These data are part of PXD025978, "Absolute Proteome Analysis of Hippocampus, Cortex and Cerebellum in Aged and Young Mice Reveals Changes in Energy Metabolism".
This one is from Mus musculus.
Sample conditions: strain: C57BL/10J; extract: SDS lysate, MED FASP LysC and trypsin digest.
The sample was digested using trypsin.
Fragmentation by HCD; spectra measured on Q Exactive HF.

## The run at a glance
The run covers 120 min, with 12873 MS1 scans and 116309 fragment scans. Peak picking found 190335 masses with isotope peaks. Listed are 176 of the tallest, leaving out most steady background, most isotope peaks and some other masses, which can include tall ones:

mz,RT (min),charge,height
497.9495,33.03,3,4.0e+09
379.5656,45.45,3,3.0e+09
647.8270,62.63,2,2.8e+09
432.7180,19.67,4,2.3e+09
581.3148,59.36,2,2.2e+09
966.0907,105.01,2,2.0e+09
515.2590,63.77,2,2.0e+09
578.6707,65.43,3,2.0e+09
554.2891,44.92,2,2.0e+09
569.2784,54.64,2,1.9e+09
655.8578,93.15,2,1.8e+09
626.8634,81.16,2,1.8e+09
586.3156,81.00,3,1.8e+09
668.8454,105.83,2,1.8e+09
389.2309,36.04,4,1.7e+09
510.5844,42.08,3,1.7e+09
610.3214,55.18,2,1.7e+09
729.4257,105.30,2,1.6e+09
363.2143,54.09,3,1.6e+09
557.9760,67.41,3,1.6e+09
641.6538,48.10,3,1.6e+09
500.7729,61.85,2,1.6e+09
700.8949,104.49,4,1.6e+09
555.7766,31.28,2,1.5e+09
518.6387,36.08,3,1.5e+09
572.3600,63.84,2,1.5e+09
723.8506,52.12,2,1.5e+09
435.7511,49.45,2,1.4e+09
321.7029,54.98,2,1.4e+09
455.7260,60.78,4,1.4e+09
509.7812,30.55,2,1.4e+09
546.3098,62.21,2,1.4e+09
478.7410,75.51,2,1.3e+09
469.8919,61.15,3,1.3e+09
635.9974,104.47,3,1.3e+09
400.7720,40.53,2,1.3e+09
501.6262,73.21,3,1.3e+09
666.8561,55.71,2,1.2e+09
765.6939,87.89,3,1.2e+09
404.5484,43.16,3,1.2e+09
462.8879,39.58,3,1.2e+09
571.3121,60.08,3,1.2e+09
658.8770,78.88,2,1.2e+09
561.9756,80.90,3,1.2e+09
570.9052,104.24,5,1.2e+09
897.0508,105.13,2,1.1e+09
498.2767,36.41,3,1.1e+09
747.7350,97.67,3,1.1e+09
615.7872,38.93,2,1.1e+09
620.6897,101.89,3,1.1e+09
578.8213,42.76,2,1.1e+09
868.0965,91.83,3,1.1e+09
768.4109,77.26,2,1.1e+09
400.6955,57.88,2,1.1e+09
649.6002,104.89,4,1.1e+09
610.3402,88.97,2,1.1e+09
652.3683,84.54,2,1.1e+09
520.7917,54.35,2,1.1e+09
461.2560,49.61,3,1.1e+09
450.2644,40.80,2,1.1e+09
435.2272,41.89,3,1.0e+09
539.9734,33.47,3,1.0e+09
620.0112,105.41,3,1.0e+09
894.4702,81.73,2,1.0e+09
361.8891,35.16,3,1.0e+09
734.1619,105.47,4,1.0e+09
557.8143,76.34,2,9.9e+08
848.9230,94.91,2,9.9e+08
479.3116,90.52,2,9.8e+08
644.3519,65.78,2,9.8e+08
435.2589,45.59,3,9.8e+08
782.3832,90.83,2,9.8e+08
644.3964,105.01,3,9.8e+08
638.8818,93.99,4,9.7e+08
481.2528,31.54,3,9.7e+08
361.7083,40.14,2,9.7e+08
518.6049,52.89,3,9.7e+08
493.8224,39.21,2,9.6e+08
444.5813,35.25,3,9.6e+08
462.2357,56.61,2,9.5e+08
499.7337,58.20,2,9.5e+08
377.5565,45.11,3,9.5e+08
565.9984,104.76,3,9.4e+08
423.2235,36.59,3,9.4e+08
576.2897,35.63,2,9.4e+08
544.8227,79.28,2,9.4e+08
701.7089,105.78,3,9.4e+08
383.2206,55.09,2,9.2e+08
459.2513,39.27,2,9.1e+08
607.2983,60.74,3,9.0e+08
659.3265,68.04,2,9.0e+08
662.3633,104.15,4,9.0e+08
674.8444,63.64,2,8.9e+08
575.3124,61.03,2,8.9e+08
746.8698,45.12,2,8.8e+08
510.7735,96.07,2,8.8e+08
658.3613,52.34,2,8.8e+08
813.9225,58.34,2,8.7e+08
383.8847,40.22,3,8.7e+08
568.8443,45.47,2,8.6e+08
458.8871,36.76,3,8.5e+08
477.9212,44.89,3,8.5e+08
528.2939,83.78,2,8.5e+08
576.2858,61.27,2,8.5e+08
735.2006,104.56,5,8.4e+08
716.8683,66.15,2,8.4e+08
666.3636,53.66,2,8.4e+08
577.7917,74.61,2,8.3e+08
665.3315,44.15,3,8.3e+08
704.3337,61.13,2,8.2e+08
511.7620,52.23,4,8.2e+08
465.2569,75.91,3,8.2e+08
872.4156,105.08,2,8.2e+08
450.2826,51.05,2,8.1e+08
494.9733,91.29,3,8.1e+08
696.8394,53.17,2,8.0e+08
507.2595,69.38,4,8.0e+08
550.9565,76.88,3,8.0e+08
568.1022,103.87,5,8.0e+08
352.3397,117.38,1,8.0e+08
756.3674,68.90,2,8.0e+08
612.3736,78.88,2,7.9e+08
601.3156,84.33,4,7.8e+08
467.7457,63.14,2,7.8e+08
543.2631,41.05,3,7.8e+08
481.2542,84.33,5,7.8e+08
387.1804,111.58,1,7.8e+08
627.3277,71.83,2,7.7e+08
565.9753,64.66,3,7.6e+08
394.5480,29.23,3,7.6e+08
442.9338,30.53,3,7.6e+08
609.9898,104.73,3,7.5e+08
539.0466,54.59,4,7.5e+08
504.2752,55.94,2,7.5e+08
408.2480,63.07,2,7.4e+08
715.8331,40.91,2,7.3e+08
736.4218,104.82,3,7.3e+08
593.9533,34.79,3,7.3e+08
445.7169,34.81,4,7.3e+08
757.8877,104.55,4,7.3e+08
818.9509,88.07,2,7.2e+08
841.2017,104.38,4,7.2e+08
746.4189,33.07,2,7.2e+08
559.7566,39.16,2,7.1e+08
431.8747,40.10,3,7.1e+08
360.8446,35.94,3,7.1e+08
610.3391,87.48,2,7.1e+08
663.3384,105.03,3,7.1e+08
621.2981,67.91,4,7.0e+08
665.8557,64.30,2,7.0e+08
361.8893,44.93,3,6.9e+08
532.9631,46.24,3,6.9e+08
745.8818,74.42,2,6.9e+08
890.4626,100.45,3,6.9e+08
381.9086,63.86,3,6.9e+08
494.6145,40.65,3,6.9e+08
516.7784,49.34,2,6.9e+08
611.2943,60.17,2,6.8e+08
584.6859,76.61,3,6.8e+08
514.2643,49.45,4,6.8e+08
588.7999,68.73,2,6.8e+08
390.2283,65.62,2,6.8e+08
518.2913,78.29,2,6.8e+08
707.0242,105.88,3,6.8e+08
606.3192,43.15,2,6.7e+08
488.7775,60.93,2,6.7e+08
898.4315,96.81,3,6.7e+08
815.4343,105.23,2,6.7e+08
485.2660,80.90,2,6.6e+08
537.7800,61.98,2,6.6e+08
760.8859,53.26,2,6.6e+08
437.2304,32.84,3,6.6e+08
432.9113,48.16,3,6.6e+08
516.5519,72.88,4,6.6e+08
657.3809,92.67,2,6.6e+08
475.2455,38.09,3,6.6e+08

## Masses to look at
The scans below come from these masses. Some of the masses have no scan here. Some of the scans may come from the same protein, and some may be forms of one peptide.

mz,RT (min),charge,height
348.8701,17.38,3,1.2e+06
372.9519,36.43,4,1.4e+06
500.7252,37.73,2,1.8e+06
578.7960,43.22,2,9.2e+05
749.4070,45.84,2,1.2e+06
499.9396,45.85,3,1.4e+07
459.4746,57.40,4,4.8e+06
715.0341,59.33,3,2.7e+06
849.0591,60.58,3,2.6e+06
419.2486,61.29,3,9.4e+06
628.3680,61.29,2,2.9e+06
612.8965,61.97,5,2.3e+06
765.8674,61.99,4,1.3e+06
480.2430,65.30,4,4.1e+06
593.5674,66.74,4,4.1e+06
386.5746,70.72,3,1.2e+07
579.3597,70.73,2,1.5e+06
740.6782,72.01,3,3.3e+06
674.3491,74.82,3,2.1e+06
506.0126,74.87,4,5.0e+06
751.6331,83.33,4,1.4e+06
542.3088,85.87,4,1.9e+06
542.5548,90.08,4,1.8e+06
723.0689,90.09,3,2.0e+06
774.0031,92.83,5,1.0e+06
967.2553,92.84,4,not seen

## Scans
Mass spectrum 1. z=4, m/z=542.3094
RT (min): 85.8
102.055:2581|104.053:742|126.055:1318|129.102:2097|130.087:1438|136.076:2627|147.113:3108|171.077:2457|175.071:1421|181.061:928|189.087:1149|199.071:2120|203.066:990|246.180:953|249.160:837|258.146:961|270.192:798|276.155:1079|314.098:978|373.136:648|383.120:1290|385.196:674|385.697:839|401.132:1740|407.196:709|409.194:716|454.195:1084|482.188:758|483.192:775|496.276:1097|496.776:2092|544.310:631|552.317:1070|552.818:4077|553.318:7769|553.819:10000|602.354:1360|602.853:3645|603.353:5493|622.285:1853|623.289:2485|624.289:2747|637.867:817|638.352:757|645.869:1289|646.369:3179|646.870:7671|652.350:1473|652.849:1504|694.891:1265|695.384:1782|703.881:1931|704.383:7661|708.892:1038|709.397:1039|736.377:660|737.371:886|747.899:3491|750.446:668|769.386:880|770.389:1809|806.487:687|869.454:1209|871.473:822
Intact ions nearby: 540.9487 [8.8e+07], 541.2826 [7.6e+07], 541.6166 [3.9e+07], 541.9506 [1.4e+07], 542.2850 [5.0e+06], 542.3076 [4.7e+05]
Rank 1: YAVRFIPRENGIYLIDVK
How sure: 0.60
Peak assignments: 147.113 [y1] | 136.076 [immonium Y] | 102.055 [immonium E] | 129.102 [y1-H2O] | 652.849 [b11++ isotope] | 652.350 [b11++] | 130.087 [y1-NH3] | 709.397 [b12++ isotope] | 708.892 [b12++] | 246.180 [y2] | 750.446 [y6]

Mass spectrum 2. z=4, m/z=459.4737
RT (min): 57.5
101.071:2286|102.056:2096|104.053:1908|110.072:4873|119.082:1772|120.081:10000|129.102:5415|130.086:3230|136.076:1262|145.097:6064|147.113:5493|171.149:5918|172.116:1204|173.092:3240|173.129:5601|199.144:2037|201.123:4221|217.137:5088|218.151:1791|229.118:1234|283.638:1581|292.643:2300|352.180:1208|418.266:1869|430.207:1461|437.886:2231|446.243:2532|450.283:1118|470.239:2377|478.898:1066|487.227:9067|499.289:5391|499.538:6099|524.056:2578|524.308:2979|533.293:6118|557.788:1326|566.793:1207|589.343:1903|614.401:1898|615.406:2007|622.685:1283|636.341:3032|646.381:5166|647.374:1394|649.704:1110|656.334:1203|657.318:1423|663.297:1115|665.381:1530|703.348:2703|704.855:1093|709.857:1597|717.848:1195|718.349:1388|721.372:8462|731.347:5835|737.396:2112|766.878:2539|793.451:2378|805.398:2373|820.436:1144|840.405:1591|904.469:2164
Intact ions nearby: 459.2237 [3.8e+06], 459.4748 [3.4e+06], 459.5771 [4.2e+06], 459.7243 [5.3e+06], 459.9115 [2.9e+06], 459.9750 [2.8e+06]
Rank 1: TAENFRQFCTGEFRK picked at isotope +1
How sure: 0.99
Peak assignments: 120.081 [immonium F] | 145.097 [a2] | 147.113 [y1] | 129.102 [y1-H2O] | 173.092 [b2] | 130.086 [y1-NH3] | 636.341 [y5] | 766.878 [y12++] | 101.071 [immonium Q] | 737.396 [y6] | 102.056 [immonium E] | 709.857 [y11++] | 840.405 [y7] | 450.283 [y3]

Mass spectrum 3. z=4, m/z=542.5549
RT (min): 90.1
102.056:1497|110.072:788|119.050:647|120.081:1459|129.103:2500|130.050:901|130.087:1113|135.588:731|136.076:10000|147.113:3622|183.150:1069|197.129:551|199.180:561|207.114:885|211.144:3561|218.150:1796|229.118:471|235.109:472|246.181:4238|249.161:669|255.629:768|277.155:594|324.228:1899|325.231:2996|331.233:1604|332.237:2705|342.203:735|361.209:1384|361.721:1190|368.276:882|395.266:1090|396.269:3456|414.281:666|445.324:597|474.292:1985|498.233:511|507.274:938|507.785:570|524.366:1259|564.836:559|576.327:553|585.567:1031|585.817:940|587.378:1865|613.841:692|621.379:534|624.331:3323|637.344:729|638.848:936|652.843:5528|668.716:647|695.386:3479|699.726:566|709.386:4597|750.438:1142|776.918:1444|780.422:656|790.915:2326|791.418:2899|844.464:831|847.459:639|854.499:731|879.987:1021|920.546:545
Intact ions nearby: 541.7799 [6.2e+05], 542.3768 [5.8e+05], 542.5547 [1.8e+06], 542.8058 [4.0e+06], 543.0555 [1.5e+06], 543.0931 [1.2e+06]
Rank 1: YAVRFIPREN(deam)GIYLIDVK
How sure: 0.85
Peak assignments: 136.076 [immonium Y] | 652.843 [b11++] | 709.386 [b12++] | 246.181 [y2] | 147.113 [y1] | 211.144 [internal IP] | 624.331 [b10++] | 791.418 [b13++ isotope] | 129.103 [y1-H2O] | 790.915 [b13++] | 474.292 [y4] | 587.378 [y5] | 102.056 [immonium E] | 120.081 [immonium F] | 361.209 [y3] | 750.438 [b6] | 130.087 [y1-NH3] | 183.150 [internal IP-CO] | 207.114 [a2] | 342.203 [internal LID] | 637.344 [b5] | 249.161 [internal IY-CO] | 668.716 [y17+++] | 847.459 [b14++] | 277.155 [internal IY] | 920.546 [y8] | 498.233 [internal PREN(deam)] | 235.109 [b2] | 229.118 [internal ID]

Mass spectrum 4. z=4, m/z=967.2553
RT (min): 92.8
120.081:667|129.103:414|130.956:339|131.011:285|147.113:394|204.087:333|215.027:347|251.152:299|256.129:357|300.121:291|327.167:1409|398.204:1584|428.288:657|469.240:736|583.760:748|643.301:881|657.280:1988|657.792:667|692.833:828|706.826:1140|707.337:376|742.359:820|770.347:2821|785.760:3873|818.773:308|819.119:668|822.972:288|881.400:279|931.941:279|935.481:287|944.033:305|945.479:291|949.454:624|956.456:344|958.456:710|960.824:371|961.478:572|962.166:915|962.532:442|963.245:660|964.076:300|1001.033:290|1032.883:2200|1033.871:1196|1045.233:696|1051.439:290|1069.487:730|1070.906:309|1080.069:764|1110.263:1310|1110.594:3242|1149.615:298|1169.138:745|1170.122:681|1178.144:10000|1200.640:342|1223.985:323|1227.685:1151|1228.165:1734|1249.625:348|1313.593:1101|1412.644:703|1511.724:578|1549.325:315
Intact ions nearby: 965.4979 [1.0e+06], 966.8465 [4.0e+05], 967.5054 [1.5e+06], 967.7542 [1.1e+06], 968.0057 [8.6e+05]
Rank 1: FNEEHIPDSPFVVPVASPSGDARRLTVSSLQESGLK
How sure: 0.90
Peak assignments: 1178.144 [y23++] | 785.760 [y23+++] | 770.347 [b6] | 1032.883 [y30+++] | 1227.685 [y24++] | 706.826 [b12++] | 1313.593 [b11] | 1080.069 [y21++] | 583.760 [b10++] | 1169.138 [y23-H2O++] | 1412.644 [b12] | 120.081 [immonium F] | 1511.724 [b13] | 129.103 [y1-H2O] | 147.113 [y1] | 256.129 [internal ASP] | 818.773 [y24+++] | 251.152 [internal HI] | 300.121 [internal PDS] | 1001.033 [y19++] | 1051.439 [b9-H2O] | 822.972 [y15++]

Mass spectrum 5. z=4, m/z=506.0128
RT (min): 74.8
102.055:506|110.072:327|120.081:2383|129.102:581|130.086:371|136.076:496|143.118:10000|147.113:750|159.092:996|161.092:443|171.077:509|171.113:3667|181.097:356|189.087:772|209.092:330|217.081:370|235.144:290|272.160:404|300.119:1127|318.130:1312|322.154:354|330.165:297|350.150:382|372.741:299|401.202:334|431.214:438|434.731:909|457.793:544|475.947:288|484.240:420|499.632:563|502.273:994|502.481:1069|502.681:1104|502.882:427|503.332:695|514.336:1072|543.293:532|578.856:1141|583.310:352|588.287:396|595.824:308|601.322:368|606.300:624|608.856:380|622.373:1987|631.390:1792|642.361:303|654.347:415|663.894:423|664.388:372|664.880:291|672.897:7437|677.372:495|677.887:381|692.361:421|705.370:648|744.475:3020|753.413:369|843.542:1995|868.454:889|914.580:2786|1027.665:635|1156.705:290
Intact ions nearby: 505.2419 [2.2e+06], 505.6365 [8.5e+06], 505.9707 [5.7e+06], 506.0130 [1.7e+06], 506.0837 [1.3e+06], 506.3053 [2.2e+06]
Rank 1: NRTFSVWYVPEVTGTHK
How sure: 0.90
Peak assignments: 120.081 [immonium F] | 159.092 [immonium W] | 434.731 [y8++] | 868.454 [y8] | 147.113 [y1] | 705.370 [b6] | 606.300 [b5] | 129.102 [y1-H2O] | 543.293 [y5] | 102.055 [immonium E] | 136.076 [immonium Y] | 677.372 [a6] | 588.287 [b5-H2O] | 130.086 [y1-NH3] | 110.072 [immonium H] | 642.361 [y6]
Apparently also in the isolation window: AVTSEIAVLQSRLK/3 at m/z 505.64, with 171.113 [b2] | 272.160 [b3] | 503.332 [y4] | 601.322 [b6] | 631.390 [y5] | 744.475 [y6] | 843.542 [y7] | 914.580 [y8] | 1027.665 [y9] | 1156.705 [y10]

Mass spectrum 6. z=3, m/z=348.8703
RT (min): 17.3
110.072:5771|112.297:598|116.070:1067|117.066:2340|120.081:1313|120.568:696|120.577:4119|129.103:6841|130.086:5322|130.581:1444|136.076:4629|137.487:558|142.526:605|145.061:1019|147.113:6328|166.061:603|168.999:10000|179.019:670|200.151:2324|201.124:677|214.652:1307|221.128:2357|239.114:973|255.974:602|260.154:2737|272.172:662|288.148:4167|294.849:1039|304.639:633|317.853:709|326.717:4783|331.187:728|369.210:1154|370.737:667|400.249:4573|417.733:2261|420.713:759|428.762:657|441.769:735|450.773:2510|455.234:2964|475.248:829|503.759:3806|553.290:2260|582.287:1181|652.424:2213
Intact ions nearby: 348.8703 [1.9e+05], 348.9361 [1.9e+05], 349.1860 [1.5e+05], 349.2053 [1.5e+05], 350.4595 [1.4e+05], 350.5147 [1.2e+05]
Rank 1: GSTFHRVIK
How sure: 0.95
Peak assignments: 129.103 [y1-H2O] | 147.113 [y1] | 110.072 [immonium H] | 130.086 [y1-NH3] | 326.717 [y5++] | 400.249 [y6++] | 450.773 [y7++] | 117.066 [a2] | 652.424 [y5] | 120.081 [immonium F] | 145.061 [b2] | 441.769 [y7-H2O++]

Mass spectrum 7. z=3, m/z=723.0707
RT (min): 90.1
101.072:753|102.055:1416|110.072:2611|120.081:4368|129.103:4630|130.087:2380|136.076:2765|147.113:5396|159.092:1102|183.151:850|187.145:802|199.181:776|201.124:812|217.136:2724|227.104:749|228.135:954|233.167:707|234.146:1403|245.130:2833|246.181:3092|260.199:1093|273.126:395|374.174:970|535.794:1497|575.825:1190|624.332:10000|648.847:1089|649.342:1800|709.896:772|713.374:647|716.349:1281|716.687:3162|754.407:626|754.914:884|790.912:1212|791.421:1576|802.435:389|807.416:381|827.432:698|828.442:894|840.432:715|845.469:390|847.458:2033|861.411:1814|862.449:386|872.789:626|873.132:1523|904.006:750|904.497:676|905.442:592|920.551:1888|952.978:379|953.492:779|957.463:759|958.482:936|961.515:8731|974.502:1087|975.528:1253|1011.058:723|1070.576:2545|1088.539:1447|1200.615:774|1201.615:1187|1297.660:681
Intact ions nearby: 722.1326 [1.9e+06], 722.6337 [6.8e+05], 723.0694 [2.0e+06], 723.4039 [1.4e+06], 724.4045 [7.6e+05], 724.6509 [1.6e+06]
The same neutral mass as scan 3, at another charge and at about the same time. Recurring here: scan 3's b10++, b13++, b14++, y1, y2 and y8.
Rank 1: YAVRFIPREN(deam)GIYLIDVK
How sure: 0.85
Peak assignments: 624.332 [b10++] | 961.515 [b16++] | 147.113 [y1] | 129.103 [y1-H2O] | 120.081 [immonium F] | 246.181 [y2] | 136.076 [immonium Y] | 130.087 [y1-NH3] | 847.458 [b14++] | 920.551 [y8] | 791.421 [b13++ isotope] | 102.055 [immonium E] | 790.912 [b13++] | 904.006 [b15++] | 1011.058 [b17++]

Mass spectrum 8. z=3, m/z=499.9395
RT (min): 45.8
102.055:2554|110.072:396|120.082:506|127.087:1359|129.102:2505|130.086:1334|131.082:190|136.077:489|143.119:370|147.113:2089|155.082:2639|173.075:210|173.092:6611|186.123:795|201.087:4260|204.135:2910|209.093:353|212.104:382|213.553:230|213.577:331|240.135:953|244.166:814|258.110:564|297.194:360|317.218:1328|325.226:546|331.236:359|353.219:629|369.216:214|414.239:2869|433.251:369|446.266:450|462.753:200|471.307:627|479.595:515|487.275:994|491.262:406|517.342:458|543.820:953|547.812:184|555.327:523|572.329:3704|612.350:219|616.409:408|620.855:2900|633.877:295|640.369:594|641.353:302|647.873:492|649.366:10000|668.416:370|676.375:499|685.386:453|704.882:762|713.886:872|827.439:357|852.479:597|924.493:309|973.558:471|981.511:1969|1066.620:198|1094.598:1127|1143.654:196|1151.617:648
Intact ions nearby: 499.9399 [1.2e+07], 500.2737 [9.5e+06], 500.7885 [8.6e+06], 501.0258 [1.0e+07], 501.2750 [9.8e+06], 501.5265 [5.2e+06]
Rank 1: AEGPGLNRTGVELGK
How sure: 0.99
Peak assignments: 649.366 [y13++] | 173.092 [a2] | 201.087 [b2] | 572.329 [y11++] | 204.135 [y2] | 620.855 [y12++] | 414.239 [y12+++] | 155.082 [internal GP] | 102.055 [immonium E] | 129.102 [y1-H2O] | 147.113 [y1] | 127.087 [internal GP-CO] | 130.086 [y1-NH3] | 317.218 [y3] | 487.275 [y9++] | 543.820 [y10++] | 713.886 [y14++] | 186.123 [y2-H2O] | 704.882 [y14-H2O++] | 258.110 [b3] | 685.386 [y7-H2O] | 446.266 [y4] | 212.104 [internal GPG] | 1143.654 [y11]

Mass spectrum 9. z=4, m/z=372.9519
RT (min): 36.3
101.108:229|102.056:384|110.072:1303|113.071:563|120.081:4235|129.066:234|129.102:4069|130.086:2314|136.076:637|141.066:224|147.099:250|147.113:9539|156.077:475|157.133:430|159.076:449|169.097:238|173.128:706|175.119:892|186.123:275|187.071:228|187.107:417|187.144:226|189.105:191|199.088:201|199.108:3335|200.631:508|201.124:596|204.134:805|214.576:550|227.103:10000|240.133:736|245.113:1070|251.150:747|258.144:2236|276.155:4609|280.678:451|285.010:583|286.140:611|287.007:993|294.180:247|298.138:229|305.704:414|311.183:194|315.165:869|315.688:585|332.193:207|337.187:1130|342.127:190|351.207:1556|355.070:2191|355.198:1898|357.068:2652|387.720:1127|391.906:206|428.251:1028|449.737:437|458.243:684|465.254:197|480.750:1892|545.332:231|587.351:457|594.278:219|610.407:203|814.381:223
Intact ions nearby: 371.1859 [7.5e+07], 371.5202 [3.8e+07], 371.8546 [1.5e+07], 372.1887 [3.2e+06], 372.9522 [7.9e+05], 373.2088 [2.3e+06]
Rank 1: KGEITGEVRMPSGK
How sure: 0.65
Close rivals: KGELTGEVRMPSGK, 0.35
The I/L forms fit the peaks equally well.
Peak assignments, taking the likeliest candidate: 147.113 [y1] | 129.102 [y1-H2O] | 130.086 [y1-NH3] | 480.750 [y9++] | 387.720 [y7++] | 428.251 [b4] | 315.165 [b3] | 204.134 [y2] | 286.140 [internal GEV] | 187.107 [y2-NH3] | 102.056 [immonium E] | 186.123 [b2] | 169.097 [b2-NH3] | 101.108 [a1] | 298.138 [b3-NH3]

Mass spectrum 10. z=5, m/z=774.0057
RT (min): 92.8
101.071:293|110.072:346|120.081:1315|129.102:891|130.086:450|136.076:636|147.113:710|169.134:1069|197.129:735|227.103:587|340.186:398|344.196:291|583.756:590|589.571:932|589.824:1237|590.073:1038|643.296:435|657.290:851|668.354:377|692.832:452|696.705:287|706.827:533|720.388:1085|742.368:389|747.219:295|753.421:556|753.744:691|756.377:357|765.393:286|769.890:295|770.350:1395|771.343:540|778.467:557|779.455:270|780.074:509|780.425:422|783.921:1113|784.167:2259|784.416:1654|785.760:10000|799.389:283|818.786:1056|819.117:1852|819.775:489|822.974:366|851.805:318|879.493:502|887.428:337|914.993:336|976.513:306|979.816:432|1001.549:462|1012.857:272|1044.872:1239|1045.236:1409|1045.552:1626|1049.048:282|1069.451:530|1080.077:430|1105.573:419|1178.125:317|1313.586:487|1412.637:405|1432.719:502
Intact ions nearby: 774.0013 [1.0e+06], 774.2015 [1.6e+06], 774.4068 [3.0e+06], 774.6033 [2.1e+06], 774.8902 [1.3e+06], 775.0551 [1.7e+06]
Same neutral mass as scan 4, in a different charge state and at about the same time. Recurring here: scan 4's b12, b12++, y1, y15++, y21++, y23++, y23+++ and y24+++.
Rank 1: FNEEHIPDSPFVVPVASPSGDARRLTVSSLQESGLK
How sure: 0.90
Peak assignments: 785.760 [y23+++] | 819.117 [y24+++ isotope] | 770.350 [b6] | 120.081 [immonium F] | 720.388 [y21+++] | 169.134 [internal VP-CO] | 818.786 [y24+++] | 129.102 [y1-H2O] | 657.290 [b11++] | 197.129 [internal VP] | 147.113 [y1] | 583.756 [b10++] | 753.421 [y22+++] | 706.827 [b12++] | 1069.451 [b9] | 1313.586 [b11] | 130.086 [y1-NH3] | 1080.077 [y21++] | 1412.637 [b12] | 822.974 [y15++] | 110.072 [immonium H] | 851.805 [y25+++] | 1178.125 [y23++] | 101.071 [immonium Q] | 344.196 [internal PFV] | 696.705 [y20+++]

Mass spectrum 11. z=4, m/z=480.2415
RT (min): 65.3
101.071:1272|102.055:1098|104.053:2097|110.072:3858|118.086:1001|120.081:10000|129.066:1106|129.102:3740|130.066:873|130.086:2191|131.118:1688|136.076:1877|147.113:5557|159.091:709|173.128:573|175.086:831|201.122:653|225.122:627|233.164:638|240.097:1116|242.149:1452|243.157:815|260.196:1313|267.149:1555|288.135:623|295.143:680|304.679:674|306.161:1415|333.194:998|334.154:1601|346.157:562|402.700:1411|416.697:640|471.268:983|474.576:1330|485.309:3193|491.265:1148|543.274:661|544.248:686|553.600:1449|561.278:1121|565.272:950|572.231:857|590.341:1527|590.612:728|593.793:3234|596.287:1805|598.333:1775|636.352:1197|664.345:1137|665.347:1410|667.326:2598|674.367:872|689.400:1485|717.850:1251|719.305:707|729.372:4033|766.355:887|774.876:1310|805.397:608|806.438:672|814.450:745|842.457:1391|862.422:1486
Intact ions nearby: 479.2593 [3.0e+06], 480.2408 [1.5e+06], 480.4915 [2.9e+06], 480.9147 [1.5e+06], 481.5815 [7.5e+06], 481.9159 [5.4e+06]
Rank 1: IQQNTFTRWCNEHLK
How sure: 0.99
Peak assignments: 120.081 [immonium F] | 147.113 [y1] | 110.072 [immonium H] | 129.102 [y1-H2O] | 593.793 [y9++] | 667.326 [y10++] | 130.086 [y1-NH3] | 242.149 [b2] | 260.196 [y2] | 774.876 [y12++] | 101.071 [immonium Q] | 717.850 [y11++] | 102.055 [immonium E] | 766.355 [y12-NH3++] | 159.091 [immonium W] | 543.274 [y8++] | 225.122 [b2-NH3]

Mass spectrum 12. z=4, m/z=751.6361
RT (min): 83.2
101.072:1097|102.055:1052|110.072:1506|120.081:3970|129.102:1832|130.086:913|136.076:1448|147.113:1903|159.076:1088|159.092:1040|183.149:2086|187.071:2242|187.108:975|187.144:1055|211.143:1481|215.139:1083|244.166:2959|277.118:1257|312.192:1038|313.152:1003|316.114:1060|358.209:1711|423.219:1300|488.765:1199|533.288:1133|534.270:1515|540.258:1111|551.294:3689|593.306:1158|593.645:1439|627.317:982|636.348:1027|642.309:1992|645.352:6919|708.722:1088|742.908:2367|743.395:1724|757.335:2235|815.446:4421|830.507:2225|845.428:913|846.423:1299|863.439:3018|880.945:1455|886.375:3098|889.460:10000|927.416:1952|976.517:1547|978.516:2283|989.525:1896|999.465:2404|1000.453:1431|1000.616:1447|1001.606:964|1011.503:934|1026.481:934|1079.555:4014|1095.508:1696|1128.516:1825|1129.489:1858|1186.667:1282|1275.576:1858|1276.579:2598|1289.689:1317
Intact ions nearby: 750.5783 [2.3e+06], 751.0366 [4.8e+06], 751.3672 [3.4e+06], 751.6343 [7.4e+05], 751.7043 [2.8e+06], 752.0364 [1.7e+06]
Rank 1: HTAMVSWGGVSIPNSPFRVNVGAGSHPNK
How sure: 0.90
Peak assignments: 889.460 [y17++] | 1079.555 [y11] | 120.081 [immonium F] | 642.309 [b18+++] | 927.416 [b9] | 147.113 [y1] | 989.525 [y19++] | 129.102 [y1-H2O] | 358.209 [y3] | 1095.508 [b11-H2O] | 110.072 [immonium H] | 880.945 [y17-NH3++] | 593.645 [y17+++ isotope] | 593.306 [y17+++] | 540.258 [b5] | 159.092 [immonium W] | 1026.481 [b10] | 130.086 [y1-NH3]

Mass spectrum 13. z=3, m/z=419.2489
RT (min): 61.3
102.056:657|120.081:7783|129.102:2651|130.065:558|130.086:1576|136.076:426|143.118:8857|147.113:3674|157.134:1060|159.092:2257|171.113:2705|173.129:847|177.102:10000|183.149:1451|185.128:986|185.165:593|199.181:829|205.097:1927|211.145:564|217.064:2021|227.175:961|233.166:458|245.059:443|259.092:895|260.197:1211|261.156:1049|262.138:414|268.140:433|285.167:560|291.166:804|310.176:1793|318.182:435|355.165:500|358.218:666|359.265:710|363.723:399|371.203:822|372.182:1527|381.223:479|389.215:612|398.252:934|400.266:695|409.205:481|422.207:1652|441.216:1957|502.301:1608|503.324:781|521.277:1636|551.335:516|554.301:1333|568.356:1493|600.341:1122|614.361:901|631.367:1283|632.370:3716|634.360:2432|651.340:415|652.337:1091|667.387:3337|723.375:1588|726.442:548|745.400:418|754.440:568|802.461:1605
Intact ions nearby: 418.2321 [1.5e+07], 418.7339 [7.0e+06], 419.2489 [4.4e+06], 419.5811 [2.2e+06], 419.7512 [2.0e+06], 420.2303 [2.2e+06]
Rank 1: QRLLGWIQNK
How sure: 0.99
Peak assignments: 147.113 [y1] | 129.102 [y1-H2O] | 159.092 [immonium W] | 502.301 [y4] | 130.086 [y1-NH3] | 568.356 [b5] | 261.156 [y2] | 398.252 [b3] | 371.203 [y3-H2O] | 389.215 [y3] | 754.440 [b6] | 285.167 [b2] | 726.442 [a6] | 551.335 [b5-NH3] | 381.223 [b3-NH3] | 268.140 [b2-NH3] | 745.400 [y6]
Apparently also in the isolation window: GFLVMGSK/2 at m/z 419.73, with 205.097 [b2] | 291.166 [y3] | 318.182 [b3] | 422.207 [y4] | 521.277 [y5] | 634.360 [y6]

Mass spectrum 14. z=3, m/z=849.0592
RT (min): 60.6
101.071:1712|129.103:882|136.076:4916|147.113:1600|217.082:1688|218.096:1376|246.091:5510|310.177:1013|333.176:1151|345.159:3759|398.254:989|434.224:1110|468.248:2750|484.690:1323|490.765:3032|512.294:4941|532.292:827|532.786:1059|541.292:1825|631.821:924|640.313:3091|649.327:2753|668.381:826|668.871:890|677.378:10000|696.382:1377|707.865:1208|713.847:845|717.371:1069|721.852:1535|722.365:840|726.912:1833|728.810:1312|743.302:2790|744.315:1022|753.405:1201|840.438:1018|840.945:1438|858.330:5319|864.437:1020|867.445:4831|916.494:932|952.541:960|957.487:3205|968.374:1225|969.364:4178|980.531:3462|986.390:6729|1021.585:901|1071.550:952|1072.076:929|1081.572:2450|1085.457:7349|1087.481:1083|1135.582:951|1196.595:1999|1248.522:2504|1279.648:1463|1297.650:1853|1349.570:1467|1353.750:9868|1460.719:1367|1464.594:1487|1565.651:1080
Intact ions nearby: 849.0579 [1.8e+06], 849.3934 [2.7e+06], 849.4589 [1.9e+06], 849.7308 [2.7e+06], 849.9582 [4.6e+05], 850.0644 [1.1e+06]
Rank 1: ARVANPSGNLTDTYVQDCGDGTYK
How sure: 0.99
Peak assignments: 1085.457 [y10] | 986.390 [y9] | 858.330 [y8] | 512.294 [b5] | 136.076 [immonium Y] | 867.445 [b9] | 969.364 [y9-NH3] | 980.531 [b10] | 640.313 [b13-H2O++] | 490.765 [b10++] | 743.302 [y7] | 649.327 [b13++] | 468.248 [y4] | 1248.522 [y11] | 1081.572 [b11] | 1196.595 [b12] | 1297.650 [b13] | 541.292 [b11++] | 101.071 [immonium Q] | 217.082 [internal TD] | 147.113 [y1] | 721.852 [b14-H2O++] | 1464.594 [y13] | 1349.570 [y12] | 1279.648 [b13-H2O] | 696.382 [b7] | 1460.719 [b14] | 484.690 [y9-H2O++] | 968.374 [y9-H2O] | 753.405 [b8] | 434.224 [b9++] | 1565.651 [y14] | 532.786 [b11-NH3++] | 310.177 [y2] | 398.254 [b4] | 129.103 [y1-H2O] | 532.292 [b11-H2O++] | 668.381 [a7]

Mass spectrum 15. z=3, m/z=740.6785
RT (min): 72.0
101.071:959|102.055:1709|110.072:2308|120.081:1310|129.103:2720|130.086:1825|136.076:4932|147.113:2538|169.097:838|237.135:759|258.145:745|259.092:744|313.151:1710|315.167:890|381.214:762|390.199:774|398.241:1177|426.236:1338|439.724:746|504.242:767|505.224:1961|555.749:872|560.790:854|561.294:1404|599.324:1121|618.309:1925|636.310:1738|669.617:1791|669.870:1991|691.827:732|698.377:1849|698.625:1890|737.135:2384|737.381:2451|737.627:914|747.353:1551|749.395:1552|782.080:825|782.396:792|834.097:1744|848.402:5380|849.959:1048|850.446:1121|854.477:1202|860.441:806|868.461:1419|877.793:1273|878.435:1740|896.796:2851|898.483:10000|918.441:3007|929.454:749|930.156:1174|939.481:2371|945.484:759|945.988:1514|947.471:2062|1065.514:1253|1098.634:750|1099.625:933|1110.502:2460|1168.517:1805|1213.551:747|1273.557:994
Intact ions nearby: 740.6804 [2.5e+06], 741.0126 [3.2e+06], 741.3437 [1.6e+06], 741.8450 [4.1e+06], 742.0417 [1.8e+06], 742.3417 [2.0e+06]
Rank 1: VHSPSGALEECYVTEIDQDK
How sure: 0.99
Peak assignments: 848.402 [y7] | 136.076 [immonium Y] | 129.103 [y1-H2O] | 147.113 [y1] | 1110.502 [b11] | 110.072 [immonium H] | 947.471 [y8] | 505.224 [y4] | 618.309 [y5] | 130.086 [y1-NH3] | 878.435 [b9] | 636.310 [b7] | 313.151 [internal PSGA] | 102.055 [immonium E] | 749.395 [b8] | 747.353 [y6] | 426.236 [internal PSGAL] | 850.446 [a9] | 1273.557 [b12] | 101.071 [immonium Q] | 555.749 [b11++] | 390.199 [y3] | 504.242 [b10++] | 237.135 [b2] | 929.454 [y8-H2O] | 1213.551 [y10] | 439.724 [b9++]

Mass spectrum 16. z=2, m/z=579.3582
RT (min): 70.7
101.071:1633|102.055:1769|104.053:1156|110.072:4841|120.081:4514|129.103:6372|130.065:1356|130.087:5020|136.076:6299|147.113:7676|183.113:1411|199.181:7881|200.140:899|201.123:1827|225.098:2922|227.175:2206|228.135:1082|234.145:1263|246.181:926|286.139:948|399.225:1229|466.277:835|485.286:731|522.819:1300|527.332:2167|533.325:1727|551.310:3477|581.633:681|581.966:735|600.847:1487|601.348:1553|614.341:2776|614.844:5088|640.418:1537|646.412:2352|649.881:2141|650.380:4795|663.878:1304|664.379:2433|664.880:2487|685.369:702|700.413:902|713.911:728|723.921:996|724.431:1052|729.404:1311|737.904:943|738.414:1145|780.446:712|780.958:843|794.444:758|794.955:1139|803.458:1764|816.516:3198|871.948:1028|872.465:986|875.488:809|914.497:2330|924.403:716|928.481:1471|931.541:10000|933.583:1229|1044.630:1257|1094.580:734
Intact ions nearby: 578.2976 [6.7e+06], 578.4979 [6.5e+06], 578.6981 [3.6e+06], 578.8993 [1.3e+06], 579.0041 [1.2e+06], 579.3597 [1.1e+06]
Rank 1: IIDGLLVMRK
How sure: 0.99
Peak assignments: 931.541 [y8] | 199.181 [a2] | 147.113 [y1] | 129.103 [y1-H2O] | 130.087 [y1-NH3] | 816.516 [y7] | 646.412 [y5] | 227.175 [b2] | 533.325 [y4] | 522.819 [y9++] | 1044.630 [y9] | 399.225 [b4] | 104.053 [immonium M] | 286.139 [internal IDG] | 466.277 [y8++]

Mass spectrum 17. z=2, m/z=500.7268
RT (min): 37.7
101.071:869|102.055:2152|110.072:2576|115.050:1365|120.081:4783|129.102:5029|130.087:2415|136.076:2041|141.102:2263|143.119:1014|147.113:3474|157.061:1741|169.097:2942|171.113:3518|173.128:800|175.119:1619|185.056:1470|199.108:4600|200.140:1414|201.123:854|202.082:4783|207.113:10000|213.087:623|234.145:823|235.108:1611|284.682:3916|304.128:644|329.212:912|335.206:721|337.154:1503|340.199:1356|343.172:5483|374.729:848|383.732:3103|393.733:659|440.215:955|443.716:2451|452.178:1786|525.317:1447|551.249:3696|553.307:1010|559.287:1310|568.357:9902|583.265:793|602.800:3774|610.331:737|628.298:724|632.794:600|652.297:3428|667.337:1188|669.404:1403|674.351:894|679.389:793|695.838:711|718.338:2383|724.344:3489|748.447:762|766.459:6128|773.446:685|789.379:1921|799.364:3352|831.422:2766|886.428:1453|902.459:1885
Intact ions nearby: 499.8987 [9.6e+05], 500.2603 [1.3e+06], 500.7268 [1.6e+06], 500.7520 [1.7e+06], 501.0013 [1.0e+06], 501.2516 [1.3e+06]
Rank 1: SNFTVDCSK
How sure: 0.99
Peak assignments: 129.102 [y1-H2O] | 120.081 [immonium F] | 202.082 [b2] | 551.249 [y5] | 147.113 [y1] | 652.297 [y6] | 799.364 [y7] | 130.087 [y1-NH3] | 452.178 [y4] | 337.154 [y3] | 185.056 [b2-NH3] | 234.145 [y2]

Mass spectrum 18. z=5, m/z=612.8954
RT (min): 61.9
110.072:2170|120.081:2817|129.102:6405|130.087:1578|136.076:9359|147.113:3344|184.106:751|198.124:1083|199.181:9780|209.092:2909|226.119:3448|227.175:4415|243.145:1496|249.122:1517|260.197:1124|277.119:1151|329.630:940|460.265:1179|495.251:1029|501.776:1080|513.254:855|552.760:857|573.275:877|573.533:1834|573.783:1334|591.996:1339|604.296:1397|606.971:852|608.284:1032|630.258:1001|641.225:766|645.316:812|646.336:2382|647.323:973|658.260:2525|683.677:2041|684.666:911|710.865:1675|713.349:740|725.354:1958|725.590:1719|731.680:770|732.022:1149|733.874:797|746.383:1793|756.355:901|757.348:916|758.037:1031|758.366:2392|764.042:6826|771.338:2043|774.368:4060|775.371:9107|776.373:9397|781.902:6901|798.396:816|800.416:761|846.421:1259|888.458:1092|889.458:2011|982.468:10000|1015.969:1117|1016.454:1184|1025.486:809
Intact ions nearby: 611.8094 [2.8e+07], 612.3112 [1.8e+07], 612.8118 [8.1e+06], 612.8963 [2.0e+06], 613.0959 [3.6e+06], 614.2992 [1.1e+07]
Rank 1: YNDQHIPGSPFTARVTGDDSMRMSHLK
How sure: 0.90
Peak assignments: 136.076 [immonium Y] | 764.042 [y21+++] | 129.102 [y1-H2O] | 147.113 [y1] | 120.081 [immonium F] | 658.260 [b5] | 110.072 [immonium H] | 771.338 [b6] | 683.677 [y18+++] | 130.087 [y1-NH3] | 260.197 [y2] | 495.251 [y8++] | 630.258 [a5] | 329.630 [b5++] | 552.760 [y9++] | 731.680 [y20+++] | 641.225 [b5-NH3]

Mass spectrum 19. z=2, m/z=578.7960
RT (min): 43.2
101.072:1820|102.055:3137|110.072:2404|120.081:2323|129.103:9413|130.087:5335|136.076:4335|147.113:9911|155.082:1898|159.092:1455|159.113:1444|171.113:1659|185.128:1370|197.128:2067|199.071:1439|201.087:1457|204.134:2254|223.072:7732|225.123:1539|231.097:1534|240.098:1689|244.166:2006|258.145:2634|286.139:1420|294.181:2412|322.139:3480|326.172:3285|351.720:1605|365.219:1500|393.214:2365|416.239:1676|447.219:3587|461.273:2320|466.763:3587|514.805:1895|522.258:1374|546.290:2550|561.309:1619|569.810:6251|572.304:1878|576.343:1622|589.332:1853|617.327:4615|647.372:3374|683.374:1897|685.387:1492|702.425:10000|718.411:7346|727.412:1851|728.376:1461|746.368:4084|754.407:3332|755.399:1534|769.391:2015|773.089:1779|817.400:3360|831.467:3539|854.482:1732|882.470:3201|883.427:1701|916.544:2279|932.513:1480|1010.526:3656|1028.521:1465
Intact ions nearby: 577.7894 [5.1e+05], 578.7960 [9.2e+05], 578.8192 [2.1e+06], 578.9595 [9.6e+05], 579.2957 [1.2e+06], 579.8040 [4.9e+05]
Rank 1: EPLAEAVGGEGK
How sure: 0.98
Peak assignments: 147.113 [y1] | 129.103 [y1-H2O] | 130.087 [y1-NH3] | 617.327 [y7] | 746.368 [y8] | 1010.526 [y11-NH3] | 447.219 [y5] | 817.400 [y9] | 102.055 [a1] | 546.290 [y6] | 393.214 [b4-H2O] | 204.134 [y2] | 522.258 [b5-H2O]

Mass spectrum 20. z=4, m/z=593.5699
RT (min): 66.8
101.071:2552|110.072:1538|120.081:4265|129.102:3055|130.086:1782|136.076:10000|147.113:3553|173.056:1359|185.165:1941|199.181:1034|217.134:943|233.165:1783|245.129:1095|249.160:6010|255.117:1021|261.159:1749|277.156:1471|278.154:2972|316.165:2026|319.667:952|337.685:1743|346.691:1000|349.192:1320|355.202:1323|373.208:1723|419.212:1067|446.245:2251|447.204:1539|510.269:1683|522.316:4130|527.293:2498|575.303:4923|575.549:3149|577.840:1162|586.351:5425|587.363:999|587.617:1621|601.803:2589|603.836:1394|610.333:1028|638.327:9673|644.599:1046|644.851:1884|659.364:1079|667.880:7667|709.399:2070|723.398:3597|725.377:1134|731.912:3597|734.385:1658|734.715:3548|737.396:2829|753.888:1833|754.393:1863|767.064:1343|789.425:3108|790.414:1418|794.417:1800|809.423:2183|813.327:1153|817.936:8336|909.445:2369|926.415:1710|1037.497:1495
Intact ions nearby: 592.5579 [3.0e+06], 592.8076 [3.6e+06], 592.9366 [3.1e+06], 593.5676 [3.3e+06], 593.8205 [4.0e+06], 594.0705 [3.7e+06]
Rank 1: none found

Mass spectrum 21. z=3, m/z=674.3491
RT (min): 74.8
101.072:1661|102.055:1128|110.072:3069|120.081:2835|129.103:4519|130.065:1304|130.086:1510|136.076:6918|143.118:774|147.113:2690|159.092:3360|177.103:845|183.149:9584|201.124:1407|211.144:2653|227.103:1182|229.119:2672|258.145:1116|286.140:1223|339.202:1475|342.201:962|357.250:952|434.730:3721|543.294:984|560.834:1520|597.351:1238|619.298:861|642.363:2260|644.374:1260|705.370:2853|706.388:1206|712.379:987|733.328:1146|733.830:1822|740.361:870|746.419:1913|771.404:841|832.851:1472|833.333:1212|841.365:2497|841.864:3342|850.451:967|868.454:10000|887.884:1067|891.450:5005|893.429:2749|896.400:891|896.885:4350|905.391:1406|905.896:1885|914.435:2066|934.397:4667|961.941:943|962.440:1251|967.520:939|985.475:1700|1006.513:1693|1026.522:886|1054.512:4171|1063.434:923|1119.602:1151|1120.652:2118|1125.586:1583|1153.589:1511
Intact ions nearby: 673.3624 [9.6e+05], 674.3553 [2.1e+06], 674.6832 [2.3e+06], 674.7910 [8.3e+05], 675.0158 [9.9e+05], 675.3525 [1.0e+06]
The same neutral mass as scan 5, at another charge and at about the same time. Shared peaks include that scan's b6, y1, y5, y6, y8 and y8++.
Rank 1: NRTFSVWYVPEVTGTHK
How sure: 0.99
Peak assignments: 868.454 [y8] | 136.076 [immonium Y] | 891.450 [b7] | 129.103 [y1-H2O] | 1054.512 [b8] | 434.730 [y8++] | 159.092 [immonium W] | 110.072 [immonium H] | 705.370 [b6] | 120.081 [immonium F] | 147.113 [y1] | 642.363 [y6] | 1125.586 [a9] | 1153.589 [b9] | 130.086 [y1-NH3] | 102.055 [immonium E] | 258.145 [internal VTG] | 543.294 [y5] | 850.451 [y8-H2O] | 967.520 [y9] | 1026.522 [a8] | 771.404 [y7]

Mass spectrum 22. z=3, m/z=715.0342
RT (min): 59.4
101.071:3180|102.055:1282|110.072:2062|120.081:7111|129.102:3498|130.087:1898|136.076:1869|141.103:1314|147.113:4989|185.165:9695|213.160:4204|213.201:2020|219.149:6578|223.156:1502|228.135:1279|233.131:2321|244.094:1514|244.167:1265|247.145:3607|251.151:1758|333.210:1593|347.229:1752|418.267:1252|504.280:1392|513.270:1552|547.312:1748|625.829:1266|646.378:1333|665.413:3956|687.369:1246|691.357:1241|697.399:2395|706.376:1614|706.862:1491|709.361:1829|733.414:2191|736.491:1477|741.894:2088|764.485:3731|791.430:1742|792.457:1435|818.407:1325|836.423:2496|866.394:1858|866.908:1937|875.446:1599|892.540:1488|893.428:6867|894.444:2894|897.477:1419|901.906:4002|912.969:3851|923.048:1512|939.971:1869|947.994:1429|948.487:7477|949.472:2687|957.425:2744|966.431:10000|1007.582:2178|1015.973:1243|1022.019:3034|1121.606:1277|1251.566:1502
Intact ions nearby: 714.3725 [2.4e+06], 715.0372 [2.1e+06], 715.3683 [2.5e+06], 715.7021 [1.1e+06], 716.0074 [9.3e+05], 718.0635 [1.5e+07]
Rank 1: APLRVQVQDNEGCSVEATVK
How sure: 0.99
Peak assignments: 893.428 [y9] | 147.113 [y1] | 665.413 [b6] | 764.485 [b7] | 129.102 [y1-H2O] | 101.071 [immonium Q] | 949.472 [b18++] | 836.423 [y8] | 733.414 [y7] | 1007.582 [b9] | 130.087 [y1-NH3] | 709.361 [p-NH3+++] | 347.229 [y3] | 547.312 [y5] | 875.446 [y9-H2O] | 333.210 [b6++] | 1251.566 [y12] | 892.540 [b8] | 736.491 [a7] | 504.280 [b9++] | 646.378 [y6] | 818.407 [y8-H2O] | 141.103 [a2] | 102.055 [immonium E] | 1121.606 [b10] | 625.829 [b11++] | 418.267 [y4] | 691.357 [y19+++]

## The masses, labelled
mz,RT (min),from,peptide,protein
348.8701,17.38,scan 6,GSTFHRVIK,Ppih
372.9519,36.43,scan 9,KGEITGEVRMPSGK (I or L uncertain),Flna (or a close relative)
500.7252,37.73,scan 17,SNFTVDCSK,Flna
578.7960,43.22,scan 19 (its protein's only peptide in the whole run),EPLAEAVGGEGK,Phf3 (rests on one peptide)
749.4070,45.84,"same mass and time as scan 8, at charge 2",AEGPGLNRTGVELGK,Flna
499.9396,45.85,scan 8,AEGPGLNRTGVELGK,Flna
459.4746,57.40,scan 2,TAENFRQFCTGEFRK picked at isotope +1,Ppih
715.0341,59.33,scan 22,APLRVQVQDNEGCSVEATVK,Flna
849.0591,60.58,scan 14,ARVANPSGNLTDTYVQDCGDGTYK,Flna
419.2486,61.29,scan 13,QRLLGWIQNK,Flna (or a close relative)
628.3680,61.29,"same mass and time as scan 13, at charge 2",QRLLGWIQNK,Flna (or a close relative)
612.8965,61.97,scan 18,YNDQHIPGSPFTARVTGDDSMRMSHLK,Flna
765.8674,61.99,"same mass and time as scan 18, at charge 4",YNDQHIPGSPFTARVTGDDSMRMSHLK,Flna
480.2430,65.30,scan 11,IQQNTFTRWCNEHLK,Flna (or a close relative)
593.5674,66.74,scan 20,not assigned,-
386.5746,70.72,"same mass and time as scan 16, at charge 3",IIDGLLVMRK,Ppih
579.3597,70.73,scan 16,IIDGLLVMRK,Ppih
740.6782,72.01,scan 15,VHSPSGALEECYVTEIDQDK,Flna
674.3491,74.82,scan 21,NRTFSVWYVPEVTGTHK,Flna
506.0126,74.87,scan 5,NRTFSVWYVPEVTGTHK,Flna
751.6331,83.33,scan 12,HTAMVSWGGVSIPNSPFRVNVGAGSHPNK,Flna
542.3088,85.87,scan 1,YAVRFIPRENGIYLIDVK (uncertain),"Flna, if the peptide is right"
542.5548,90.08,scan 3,YAVRFIPREN(deam)GIYLIDVK,Flna
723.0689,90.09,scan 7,YAVRFIPREN(deam)GIYLIDVK,Flna
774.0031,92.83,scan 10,FNEEHIPDSPFVVPVASPSGDARRLTVSSLQESGLK,Flna
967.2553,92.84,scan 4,FNEEHIPDSPFVVPVASPSGDARRLTVSSLQESGLK,Flna

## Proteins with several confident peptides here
- Scans 2, 6 and 16: 3 peptides of Peptidyl-prolyl cis-trans isomerase H (Ppih, Q9D868). These scans cover residues 39-53, 62-70 and 144-153 of its 188 residues.
- Scans 3, 4, 5, 7, 8, 9, 10, 11, 12, 13, 14, 15, 17, 18, 21 and 22: 13 peptides of Filamin-A (Flna, Q8BTM8). These scans cover residues 44-58, 170-179, 339-355, 705-724, 743-771, 877-891, 1295-1318, 1801-1814, 1938-1964, 2311-2346, 2368-2405 and 2576-2584 of its 2647 residues. 3 of the peptides could also come from a close relative. Scan 1 may belong here too.